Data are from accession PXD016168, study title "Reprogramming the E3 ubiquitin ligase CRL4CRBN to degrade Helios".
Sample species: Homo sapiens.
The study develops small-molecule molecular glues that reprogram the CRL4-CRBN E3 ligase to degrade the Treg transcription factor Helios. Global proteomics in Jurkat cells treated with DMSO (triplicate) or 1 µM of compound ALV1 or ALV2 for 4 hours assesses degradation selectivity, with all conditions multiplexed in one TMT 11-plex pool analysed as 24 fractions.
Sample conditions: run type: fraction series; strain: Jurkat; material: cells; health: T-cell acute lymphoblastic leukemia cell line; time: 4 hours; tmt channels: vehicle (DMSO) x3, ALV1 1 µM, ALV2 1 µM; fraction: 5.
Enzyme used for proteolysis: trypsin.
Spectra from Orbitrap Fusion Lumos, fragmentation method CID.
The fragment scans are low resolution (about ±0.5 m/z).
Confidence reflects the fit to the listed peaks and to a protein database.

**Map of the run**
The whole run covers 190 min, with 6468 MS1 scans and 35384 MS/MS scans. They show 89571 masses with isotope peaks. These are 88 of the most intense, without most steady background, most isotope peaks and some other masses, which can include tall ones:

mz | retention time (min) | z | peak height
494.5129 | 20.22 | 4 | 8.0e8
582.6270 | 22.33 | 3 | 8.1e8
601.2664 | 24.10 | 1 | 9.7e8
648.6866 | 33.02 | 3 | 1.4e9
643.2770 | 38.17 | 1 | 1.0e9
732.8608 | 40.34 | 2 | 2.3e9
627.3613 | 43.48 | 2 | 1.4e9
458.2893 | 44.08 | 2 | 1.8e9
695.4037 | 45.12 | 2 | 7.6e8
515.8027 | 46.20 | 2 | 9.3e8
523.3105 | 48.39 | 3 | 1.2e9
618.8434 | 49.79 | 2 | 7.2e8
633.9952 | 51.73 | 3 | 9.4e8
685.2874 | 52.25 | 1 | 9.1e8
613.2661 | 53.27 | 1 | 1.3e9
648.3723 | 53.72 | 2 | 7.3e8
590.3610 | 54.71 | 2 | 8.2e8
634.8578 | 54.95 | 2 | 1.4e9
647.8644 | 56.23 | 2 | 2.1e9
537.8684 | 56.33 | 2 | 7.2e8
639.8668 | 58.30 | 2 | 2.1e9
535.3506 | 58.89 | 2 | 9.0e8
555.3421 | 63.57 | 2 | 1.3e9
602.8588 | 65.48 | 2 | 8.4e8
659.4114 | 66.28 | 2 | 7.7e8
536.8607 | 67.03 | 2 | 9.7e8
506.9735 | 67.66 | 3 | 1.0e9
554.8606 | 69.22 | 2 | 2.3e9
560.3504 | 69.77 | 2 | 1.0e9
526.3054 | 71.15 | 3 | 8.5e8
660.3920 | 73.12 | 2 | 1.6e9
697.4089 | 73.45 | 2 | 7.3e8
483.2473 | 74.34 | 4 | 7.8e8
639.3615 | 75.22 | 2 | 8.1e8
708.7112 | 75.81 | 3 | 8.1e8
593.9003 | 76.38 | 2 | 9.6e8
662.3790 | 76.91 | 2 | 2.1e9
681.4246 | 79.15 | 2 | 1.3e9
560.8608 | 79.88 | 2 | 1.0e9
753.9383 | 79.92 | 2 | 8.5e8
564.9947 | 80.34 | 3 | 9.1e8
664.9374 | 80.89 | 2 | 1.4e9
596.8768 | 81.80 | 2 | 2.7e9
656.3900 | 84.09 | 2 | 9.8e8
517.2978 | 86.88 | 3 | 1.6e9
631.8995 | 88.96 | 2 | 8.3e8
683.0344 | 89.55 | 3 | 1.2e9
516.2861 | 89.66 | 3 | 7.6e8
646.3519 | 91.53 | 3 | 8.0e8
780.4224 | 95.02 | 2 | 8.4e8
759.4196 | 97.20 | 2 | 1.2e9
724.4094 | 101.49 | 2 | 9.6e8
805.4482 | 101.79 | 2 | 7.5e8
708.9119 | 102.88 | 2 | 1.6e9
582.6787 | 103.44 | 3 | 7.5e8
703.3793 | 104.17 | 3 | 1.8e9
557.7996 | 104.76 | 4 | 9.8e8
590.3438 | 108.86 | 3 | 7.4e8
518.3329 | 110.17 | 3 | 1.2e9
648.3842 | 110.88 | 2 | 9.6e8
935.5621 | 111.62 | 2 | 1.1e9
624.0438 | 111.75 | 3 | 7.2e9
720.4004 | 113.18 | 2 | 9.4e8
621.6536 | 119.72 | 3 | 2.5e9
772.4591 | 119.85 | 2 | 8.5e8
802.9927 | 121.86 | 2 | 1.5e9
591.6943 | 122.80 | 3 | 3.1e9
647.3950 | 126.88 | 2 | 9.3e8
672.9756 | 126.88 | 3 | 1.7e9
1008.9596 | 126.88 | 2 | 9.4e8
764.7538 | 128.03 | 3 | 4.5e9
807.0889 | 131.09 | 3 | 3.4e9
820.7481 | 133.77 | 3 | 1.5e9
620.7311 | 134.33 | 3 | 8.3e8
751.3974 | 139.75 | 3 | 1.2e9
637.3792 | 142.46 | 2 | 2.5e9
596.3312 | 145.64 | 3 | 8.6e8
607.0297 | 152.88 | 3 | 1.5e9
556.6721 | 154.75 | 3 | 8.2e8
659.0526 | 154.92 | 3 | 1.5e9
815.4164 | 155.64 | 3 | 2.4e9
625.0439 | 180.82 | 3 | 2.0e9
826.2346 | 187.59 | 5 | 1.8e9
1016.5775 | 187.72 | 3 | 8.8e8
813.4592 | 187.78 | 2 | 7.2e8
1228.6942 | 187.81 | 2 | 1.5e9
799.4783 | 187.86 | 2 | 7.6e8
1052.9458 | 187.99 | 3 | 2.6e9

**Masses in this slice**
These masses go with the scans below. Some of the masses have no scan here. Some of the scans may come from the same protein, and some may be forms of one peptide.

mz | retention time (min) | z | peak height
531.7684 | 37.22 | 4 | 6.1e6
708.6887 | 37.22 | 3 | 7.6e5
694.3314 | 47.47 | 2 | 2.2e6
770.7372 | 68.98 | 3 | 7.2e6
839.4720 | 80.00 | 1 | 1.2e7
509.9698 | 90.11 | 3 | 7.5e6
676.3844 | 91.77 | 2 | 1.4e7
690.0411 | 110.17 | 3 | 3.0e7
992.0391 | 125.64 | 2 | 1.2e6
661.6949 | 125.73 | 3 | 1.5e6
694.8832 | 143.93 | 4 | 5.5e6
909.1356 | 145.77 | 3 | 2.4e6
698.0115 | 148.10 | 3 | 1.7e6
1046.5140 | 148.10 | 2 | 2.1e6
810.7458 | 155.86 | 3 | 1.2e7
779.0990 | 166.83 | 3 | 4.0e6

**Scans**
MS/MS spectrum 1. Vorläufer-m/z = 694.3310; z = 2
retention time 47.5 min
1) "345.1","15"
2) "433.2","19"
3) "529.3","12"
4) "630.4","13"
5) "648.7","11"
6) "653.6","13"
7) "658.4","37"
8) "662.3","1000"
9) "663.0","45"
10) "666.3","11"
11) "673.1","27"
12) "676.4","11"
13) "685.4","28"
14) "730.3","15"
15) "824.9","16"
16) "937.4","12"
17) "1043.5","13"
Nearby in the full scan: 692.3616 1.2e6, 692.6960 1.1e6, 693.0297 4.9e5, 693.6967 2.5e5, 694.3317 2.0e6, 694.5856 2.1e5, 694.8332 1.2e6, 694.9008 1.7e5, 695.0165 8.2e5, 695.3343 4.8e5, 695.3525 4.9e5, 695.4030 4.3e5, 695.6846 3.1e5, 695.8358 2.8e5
Ions assigned:
mz,ion
529.3,b3 +[TMT6plex]-DAI
658.4,b4 +E
685.4,precursor-18^2
Rank 1: [TMT6plex]-DAIEC[Carbamidomethyl]FM[Oxidation]TR
Probability: 0.90
Protein: Alpha/beta hydrolase domain-containing protein 17B (ABHD17B, Q5VST6)

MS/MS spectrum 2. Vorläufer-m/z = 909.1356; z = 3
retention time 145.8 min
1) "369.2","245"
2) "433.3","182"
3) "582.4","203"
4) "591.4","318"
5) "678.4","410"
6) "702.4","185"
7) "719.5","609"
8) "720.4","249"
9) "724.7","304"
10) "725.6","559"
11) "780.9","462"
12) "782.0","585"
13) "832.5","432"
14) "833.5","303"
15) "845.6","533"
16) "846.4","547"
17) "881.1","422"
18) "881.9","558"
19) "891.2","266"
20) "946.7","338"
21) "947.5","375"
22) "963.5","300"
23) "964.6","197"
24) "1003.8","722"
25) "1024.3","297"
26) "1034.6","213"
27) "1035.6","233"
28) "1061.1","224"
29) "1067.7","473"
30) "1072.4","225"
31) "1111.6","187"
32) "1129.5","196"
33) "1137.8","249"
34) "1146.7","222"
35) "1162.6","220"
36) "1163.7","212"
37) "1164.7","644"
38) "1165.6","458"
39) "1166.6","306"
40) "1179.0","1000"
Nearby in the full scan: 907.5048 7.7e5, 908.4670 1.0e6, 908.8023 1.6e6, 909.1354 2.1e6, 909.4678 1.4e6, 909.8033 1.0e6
Ions assigned:
mz,ion
433.3,y2 +GK[TMT6plex]
591.4,y4 +SA
719.5,y5 +Q
832.5,y6 +I
963.5,y7 +M
1034.6,y8 +A
1163.7,y9 +Q[Deamidated]
780.9,y12^2 +FHL
1164.7,b9
724.7,b11^2 +FH
1003.8,b16^2
1067.7,b17^2 +Q
1146.7,b19^2 +SA
702.4,y5-17
1137.8,b19-18^2
582.4,y9^2 or y14-18^3
720.4,y5 13C
964.6,y7 13C
1165.6,b9 13C
Rank 1: [TMT6plex]-DTYNPAASDFHLQ[Deamidated]AMIQSAGK[TMT6plex] isolated at M+1
Probability: 0.60
Alternative assignments: [TMT6plex]-DTYN[Deamidated]PAASDFHLQAMIQSAGK[TMT6plex] isolated at M+1 0.10; [TMT6plex]-DTYNPAASDFHLQAMIQSAGK[TMT6plex] isolated at M+2 0.10; [TMT6plex]-DTYNPAASDFHLQAMIQ[Deamidated]SAGK[TMT6plex] isolated at M+1 0.05
The extra dalton could be deamidation or an isotope peak.
Protein: Chromodomain-helicase-DNA-binding protein 9 (CHD9, Q3L8U1)

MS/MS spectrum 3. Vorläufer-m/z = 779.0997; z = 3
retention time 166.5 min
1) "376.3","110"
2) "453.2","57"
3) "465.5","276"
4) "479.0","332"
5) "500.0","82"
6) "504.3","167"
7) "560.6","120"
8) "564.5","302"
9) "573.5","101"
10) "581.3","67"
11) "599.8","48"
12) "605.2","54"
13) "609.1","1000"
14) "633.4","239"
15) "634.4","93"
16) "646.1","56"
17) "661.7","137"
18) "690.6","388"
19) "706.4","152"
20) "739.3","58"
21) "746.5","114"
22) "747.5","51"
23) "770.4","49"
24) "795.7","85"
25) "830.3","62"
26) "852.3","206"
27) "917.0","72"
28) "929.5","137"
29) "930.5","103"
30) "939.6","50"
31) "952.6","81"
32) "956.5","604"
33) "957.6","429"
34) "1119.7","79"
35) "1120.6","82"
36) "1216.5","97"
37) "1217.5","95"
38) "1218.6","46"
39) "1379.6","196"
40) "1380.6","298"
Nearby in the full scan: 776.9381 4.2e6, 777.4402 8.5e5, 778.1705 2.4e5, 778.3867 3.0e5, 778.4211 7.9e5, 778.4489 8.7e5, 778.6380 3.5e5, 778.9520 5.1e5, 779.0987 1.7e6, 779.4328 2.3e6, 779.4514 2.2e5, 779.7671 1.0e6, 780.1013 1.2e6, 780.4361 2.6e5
Ions assigned:
mz,ion
376.3,y1 +K[TMT6plex]
504.3,y2 +Q
633.4,y3 +E
746.5,y4 +L
956.5,y6 +PI
479.0,y6^2
1119.7,y7 +Y
560.6,y7^2
830.3,b5
929.5,b6 +V
465.5,b6^2
573.5,b8^2 +SE
1216.5,b9 +A
609.1,b9^2
1379.6,b10 +Y
690.6,b10^2
795.7,b12^2 +PI
852.3,b13^2 +L
917.0,b14^2 +E
939.6,y6-17
564.5,b8-18^2
599.8,b9-18^2
634.4,y3 13C
747.5,y4 13C
930.5,b6 13C
957.6,y6 13C
Rank 1: [TMT6plex]-ETQELVSEAYPILEQK[TMT6plex]
Probability: 0.99
Protein: Vezatin (VEZT, Q9HBM0)

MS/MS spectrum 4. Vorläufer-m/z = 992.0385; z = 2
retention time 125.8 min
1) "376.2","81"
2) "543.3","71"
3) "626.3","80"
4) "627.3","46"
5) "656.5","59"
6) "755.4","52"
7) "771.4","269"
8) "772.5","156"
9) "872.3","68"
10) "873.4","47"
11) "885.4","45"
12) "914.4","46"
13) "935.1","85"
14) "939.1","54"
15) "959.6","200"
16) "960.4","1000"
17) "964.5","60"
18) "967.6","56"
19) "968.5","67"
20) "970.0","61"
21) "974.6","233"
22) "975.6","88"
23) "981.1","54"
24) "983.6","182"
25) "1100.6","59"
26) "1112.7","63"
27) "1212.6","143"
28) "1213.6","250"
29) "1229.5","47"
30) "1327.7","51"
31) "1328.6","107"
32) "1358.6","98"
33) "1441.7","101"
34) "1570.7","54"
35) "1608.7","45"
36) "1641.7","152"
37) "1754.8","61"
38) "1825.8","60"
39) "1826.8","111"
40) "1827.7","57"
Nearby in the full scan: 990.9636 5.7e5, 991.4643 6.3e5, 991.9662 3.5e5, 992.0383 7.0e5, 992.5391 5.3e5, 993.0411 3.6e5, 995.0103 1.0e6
Ions assigned:
mz,ion
376.2,y1 +K[TMT6plex]
626.3,y3 +SY
755.4,y4 +E
1212.6,y8
1327.7,y9 +D
543.3,b3 +[TMT6plex]-IAE
656.5,b4 +L
771.4,b5 +D
872.3,b6 +T
967.6,b7-18
968.5,b7-17
772.5,b5 13C
873.4,b6 13C
Rank 1: [TMT6plex]-IAELDTLNEESYK[TMT6plex]
Probability: 0.99
Protein: 14-3-3 protein beta/alpha (YWHAB, P31946)

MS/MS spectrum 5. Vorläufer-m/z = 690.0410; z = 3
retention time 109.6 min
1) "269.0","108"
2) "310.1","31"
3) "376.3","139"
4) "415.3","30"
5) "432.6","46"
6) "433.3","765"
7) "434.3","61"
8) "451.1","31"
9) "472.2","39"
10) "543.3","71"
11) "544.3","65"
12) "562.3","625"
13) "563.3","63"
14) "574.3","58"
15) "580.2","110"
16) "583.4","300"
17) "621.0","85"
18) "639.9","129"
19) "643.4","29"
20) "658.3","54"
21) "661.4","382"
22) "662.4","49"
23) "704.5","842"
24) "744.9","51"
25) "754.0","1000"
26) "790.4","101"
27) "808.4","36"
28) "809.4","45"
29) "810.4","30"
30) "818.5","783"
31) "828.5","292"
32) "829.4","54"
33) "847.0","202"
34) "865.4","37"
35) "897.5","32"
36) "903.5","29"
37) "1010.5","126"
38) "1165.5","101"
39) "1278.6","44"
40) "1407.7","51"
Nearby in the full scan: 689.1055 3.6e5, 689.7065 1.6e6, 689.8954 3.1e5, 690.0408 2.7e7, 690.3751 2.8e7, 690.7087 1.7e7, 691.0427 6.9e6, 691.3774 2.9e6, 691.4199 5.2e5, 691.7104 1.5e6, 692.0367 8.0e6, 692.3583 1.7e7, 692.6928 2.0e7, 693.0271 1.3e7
Ions assigned:
mz,ion
376.3,y1 +K[TMT6plex]
433.3,y2 +G
562.3,y3 +E
661.4,y4 +V
563.3,b3 +[TMT6plex]-VM[Oxidation]S
1407.7,b11
704.5,b11^2
754.0,b12^2 +V
818.5,b13^2 +E
847.0,b14^2 +G
415.3,y2-18
903.5,y7-17
809.4,b13-18^2
434.3,y2 13C
662.4,y4 13C
Rank 1: [TMT6plex]-VM[Oxidation]SPEN[Deamidated]FPTASVEGK[TMT6plex]
Probability: 0.60
Alternative assignments: [TMT6plex]-VM[Oxidation]SPENFPTASVEGK[TMT6plex] isolated at M+1 0.30
The extra dalton could be deamidation or an isotope peak.
Protein: Chromodomain-helicase-DNA-binding protein 9 (CHD9, Q3L8U1)

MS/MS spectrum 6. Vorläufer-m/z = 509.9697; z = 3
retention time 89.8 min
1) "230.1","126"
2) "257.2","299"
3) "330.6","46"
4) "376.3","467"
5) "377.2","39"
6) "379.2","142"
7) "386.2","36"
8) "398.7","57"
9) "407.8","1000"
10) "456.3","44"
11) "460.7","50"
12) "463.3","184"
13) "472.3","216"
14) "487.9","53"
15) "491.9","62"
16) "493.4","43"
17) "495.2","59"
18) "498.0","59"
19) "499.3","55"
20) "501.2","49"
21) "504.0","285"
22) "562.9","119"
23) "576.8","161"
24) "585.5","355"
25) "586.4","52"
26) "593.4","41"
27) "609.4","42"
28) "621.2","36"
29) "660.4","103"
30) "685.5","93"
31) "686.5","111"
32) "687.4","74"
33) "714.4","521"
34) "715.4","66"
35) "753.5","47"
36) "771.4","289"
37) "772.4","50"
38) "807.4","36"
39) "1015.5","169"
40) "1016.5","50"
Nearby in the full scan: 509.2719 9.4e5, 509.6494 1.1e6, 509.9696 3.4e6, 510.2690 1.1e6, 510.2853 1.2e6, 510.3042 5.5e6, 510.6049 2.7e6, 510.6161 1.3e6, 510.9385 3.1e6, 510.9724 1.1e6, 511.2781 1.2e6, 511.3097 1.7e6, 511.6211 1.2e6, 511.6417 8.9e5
Ions assigned:
mz,ion
376.3,y1 +K[TMT6plex]
257.2,y2^2 +H
660.4,y3 +F
379.2,y4^2 +P
407.8,y5^2 +G
472.3,y6^2 +E
593.4,y8^2 +LE
456.3,b2 +[TMT6plex]-IL
585.5,b3 +E
714.4,b4 +E
771.4,b5 +G
386.2,b5^2
1015.5,b7 +PF
576.8,b8^2 +H
495.2,y2-18
463.3,y6-18^2
753.5,b5-18
499.3,b7-18^2
504.0,precursor-18^3
586.4,b3 13C
715.4,b4 13C
772.4,b5 13C
1016.5,b7 13C
Rank 1: [TMT6plex]-ILEEGPFHK[TMT6plex]
Probability: 0.99
Protein: Schlafen family member 11 (SLFN11, Q7Z7L1)

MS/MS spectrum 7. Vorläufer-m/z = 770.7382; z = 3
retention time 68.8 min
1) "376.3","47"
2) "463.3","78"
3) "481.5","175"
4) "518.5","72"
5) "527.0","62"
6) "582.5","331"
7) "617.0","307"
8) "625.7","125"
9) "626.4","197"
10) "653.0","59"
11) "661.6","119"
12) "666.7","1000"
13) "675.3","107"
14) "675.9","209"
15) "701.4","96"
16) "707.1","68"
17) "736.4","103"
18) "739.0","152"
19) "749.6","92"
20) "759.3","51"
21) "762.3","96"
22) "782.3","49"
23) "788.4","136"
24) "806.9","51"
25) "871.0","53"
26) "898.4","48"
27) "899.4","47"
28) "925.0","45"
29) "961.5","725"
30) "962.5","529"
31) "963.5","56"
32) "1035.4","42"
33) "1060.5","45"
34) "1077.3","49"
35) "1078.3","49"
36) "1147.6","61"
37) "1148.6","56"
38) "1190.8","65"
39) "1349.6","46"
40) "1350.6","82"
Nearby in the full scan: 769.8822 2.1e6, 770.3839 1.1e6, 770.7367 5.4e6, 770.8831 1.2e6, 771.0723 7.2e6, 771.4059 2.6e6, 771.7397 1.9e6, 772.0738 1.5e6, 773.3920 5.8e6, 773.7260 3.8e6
Ions assigned:
mz,ion
376.3,y1 +K[TMT6plex]
463.3,y2 +S
736.4,y4 +C[Carbamidomethyl]L
961.5,y6 +PQ
481.5,y6^2
1060.5,y7 +V
1147.6,y8 +S
707.1,y10^2 +HQ
898.4,b5
1035.4,b6 +H
518.5,b6^2
582.5,b7^2 +Q
625.7,b8^2 +S
1349.6,b9 +V
675.3,b9^2
788.4,b11^2 +PQ
617.0,b8-18^2
666.7,b9-18^2
762.3,y11-18^2 or y11-17^2
962.5,y6 13C
1148.6,y8 13C
Rank 1: [TMT6plex]-YFETQHQSVPQC[Carbamidomethyl]LSK[TMT6plex]
Probability: 0.99
Protein: Vezatin (VEZT, Q9HBM0)

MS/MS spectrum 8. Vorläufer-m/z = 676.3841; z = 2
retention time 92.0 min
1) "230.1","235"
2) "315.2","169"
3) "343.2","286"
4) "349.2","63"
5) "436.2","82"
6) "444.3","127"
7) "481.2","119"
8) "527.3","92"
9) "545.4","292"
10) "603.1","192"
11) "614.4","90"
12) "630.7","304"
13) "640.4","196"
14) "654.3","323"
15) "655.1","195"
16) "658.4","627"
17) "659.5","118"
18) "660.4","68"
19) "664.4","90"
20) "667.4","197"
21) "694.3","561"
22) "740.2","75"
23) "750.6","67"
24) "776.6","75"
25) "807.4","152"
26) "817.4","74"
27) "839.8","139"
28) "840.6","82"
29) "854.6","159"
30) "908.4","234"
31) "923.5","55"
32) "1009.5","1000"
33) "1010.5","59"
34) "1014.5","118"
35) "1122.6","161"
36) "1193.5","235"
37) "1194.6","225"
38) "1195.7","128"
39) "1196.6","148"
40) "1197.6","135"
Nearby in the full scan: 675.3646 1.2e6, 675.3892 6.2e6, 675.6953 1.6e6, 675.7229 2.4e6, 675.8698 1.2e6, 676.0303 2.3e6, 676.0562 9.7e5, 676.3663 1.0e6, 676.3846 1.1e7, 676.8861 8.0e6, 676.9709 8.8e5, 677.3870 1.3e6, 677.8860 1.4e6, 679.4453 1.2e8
Ions assigned:
mz,ion
694.3,y5
807.4,y6 +I
908.4,y7 +T
1009.5,y8 +T
343.2,b1 +[TMT6plex]-I
444.3,b2 +T
545.4,b3 +T
658.4,b4 +I
854.6,b6 +PV
1014.5,b7 +C[Carbamidomethyl]
481.2,y3-17
527.3,b3-18
640.4,b4-18
315.2,a1
667.4,precursor-18^2
659.5,b4 13C
1010.5,y8 13C
Rank 1: [TMT6plex]-ITTIPVC[Carbamidomethyl]YR
Probability: 0.99
Protein: DISP complex protein LRCH3 (LRCH3, Q96II8)

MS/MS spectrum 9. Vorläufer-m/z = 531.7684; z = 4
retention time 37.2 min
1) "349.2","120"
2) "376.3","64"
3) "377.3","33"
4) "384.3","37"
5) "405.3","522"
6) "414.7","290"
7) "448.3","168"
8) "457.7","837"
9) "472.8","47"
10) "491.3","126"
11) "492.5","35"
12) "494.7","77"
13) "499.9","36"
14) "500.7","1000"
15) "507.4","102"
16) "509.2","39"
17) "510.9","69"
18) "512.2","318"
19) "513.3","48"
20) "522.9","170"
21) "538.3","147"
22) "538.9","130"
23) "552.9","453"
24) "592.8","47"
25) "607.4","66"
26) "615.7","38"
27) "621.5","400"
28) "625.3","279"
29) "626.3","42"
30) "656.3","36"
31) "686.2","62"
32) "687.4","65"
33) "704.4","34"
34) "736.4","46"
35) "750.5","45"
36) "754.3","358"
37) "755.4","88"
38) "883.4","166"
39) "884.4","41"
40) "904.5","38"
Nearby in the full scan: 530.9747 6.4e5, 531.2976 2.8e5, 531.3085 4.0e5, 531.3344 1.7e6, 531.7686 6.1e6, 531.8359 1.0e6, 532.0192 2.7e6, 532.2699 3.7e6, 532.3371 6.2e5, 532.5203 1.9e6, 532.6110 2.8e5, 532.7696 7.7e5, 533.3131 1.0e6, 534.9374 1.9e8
Ions assigned:
mz,ion
349.2,y3 +SSR
512.2,y4 +Y
625.3,y5 +L
754.3,y6 +E
883.4,y7 +E
510.9,y8^2 +H
491.3,y12^3
472.8,b7^2
552.9,b8^2 +C[Carbamidomethyl]
621.5,b9^2 +H
414.7,b9^3
457.7,b10^3 +E
750.5,b11^2 +E
500.7,b11^3
538.3,b12^3 +L
607.4,y5-18
513.3,y4 13C
626.3,y5 13C
755.4,y6 13C
884.4,y7 13C
Rank 1: [TMT6plex]-RPLGFGSC[Carbamidomethyl]HEELYSSR
Probability: 0.99
Protein: DISP complex protein LRCH3 (LRCH3, Q96II8)

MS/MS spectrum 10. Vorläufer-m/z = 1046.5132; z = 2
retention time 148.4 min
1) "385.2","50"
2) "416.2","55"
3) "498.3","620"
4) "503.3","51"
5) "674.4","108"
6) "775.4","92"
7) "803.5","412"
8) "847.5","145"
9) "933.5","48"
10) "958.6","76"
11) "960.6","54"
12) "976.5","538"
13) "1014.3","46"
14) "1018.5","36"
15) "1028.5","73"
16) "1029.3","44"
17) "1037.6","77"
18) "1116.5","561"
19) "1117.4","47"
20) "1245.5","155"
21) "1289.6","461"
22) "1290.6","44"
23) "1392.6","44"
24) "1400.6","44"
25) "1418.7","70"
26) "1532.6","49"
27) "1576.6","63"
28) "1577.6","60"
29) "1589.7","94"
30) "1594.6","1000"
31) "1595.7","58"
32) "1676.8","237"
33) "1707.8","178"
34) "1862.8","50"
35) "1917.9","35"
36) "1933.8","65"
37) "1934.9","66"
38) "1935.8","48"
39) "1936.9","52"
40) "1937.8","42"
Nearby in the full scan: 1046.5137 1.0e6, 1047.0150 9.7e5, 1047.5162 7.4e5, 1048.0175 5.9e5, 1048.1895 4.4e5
Ions assigned:
mz,ion
385.2,y3 +PLR
498.3,y4 +L
847.5,y7 +FSD
976.5,y8 +E
1289.6,y11 +PTD
1418.7,y12 +E
1532.6,y13 +N
1589.7,y14 +G
1676.8,y15 +S
416.2,b1 +[TMT6plex]-W
503.3,b2 +S
674.4,b4 +GN
803.5,b5 +E
1116.5,b8 +PTD
1245.5,b9 +E
1392.6,b10 +F
1594.6,b12 +SD
1707.8,b13 +L
1917.9,b15 +PL
958.6,y8-18
1400.6,y12-18
1576.6,b12-18
775.4,a5
1037.6,precursor-18^2
1117.4,b8 13C
1290.6,y11 13C
1595.7,b12 13C
Rank 1: [TMT6plex]-WSGNEPTDEFSDLPLR
Probability: 0.99
Protein: DISP complex protein LRCH3 (LRCH3, Q96II8)

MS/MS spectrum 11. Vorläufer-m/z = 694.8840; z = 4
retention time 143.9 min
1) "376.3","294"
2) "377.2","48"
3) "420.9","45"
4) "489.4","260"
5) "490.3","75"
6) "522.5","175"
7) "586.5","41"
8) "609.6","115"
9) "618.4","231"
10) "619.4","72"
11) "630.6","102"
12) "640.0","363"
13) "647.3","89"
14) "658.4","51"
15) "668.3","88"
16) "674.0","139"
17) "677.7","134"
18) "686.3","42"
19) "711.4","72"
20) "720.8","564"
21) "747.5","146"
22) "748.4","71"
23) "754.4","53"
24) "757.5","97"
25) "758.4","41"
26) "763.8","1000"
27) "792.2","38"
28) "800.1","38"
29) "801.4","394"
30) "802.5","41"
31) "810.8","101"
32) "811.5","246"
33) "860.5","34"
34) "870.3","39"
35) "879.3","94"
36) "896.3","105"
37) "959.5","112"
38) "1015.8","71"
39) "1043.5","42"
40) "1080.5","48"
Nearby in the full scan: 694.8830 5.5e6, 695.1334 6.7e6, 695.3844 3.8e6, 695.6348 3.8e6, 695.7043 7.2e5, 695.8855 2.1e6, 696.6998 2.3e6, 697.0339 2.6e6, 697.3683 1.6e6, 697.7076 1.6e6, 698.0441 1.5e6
Ions assigned:
mz,ion
376.3,y1 +K[TMT6plex]
489.4,y2 +L
618.4,y3 +E
747.5,y4 +E
860.5,y5 +L
810.8,y12^2
896.3,y14^2 +GL
658.4,b4
757.5,b5 +V
1043.5,b8 +TQG
522.5,b8^2
800.1,b13^2
879.3,b15^2 +SA
640.0,b16^3 +C[Carbamidomethyl]
1015.8,b17^2 +L
677.7,b17^3
720.8,b18^3 +E
763.8,b19^3 +E
801.4,b20^3 +L
377.2,y1 13C
490.3,y2 13C
619.4,y3 13C
748.4,y4 13C
758.4,b5 13C
Rank 1: [TMT6plex]-ILSDVTQGLPHAHSAC[Carbamidomethyl]LEELK[TMT6plex]
Probability: 0.99
Protein: Vezatin (VEZT, Q9HBM0)

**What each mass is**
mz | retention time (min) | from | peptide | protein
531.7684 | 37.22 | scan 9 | [TMT6plex]-RPLGFGSC[Carbamidomethyl]HEELYSSR | LRCH3
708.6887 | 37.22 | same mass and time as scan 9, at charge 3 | [TMT6plex]-RPLGFGSC[Carbamidomethyl]HEELYSSR | LRCH3
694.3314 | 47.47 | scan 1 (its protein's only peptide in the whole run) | [TMT6plex]-DAIEC[Carbamidomethyl]FM[Oxidation]TR | ABHD17B (rests on one peptide)
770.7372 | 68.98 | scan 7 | [TMT6plex]-YFETQHQSVPQC[Carbamidomethyl]LSK[TMT6plex] | VEZT
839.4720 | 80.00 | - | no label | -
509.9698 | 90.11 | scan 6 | [TMT6plex]-ILEEGPFHK[TMT6plex] | SLFN11
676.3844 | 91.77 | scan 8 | [TMT6plex]-ITTIPVC[Carbamidomethyl]YR | LRCH3
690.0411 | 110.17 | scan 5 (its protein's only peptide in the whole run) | [TMT6plex]-VM[Oxidation]SPEN[Deamidated]FPTASVEGK[TMT6plex] (uncertain) | CHD9 (rests on one peptide)
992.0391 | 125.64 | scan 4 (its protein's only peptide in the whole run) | [TMT6plex]-IAELDTLNEESYK[TMT6plex] | YWHAB (rests on one peptide)
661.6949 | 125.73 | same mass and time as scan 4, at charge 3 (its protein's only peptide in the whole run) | [TMT6plex]-IAELDTLNEESYK[TMT6plex] | YWHAB (rests on one peptide)
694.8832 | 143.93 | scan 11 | [TMT6plex]-ILSDVTQGLPHAHSAC[Carbamidomethyl]LEELK[TMT6plex] | VEZT
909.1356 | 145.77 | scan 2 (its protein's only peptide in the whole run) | [TMT6plex]-DTYNPAASDFHLQ[Deamidated]AMIQSAGK[TMT6plex] isolated at M+1 (uncertain) | CHD9 (rests on one peptide)
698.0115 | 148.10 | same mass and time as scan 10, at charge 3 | [TMT6plex]-WSGNEPTDEFSDLPLR | LRCH3
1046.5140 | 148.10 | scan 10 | [TMT6plex]-WSGNEPTDEFSDLPLR | LRCH3
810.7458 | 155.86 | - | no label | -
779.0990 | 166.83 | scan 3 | [TMT6plex]-ETQELVSEAYPILEQK[TMT6plex] | VEZT

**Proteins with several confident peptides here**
- Scans 2 and 5: 2 peptides of Chromodomain-helicase-DNA-binding protein 9 (CHD9, Q3L8U1). These scans cover residues 548-562 and 1163-1183 of its 2897 residues.
- Scans 3, 7 and 11: 3 peptides of Vezatin (VEZT, Q9HBM0). These scans cover residues 373-393, 401-415 and 459-474 of its 779 residues.
- Scans 8, 9 and 10: 3 peptides of DISP complex protein LRCH3 (LRCH3, Q96II8). These scans cover residues 230-238, 289-304 and 323-338 of its 777 residues.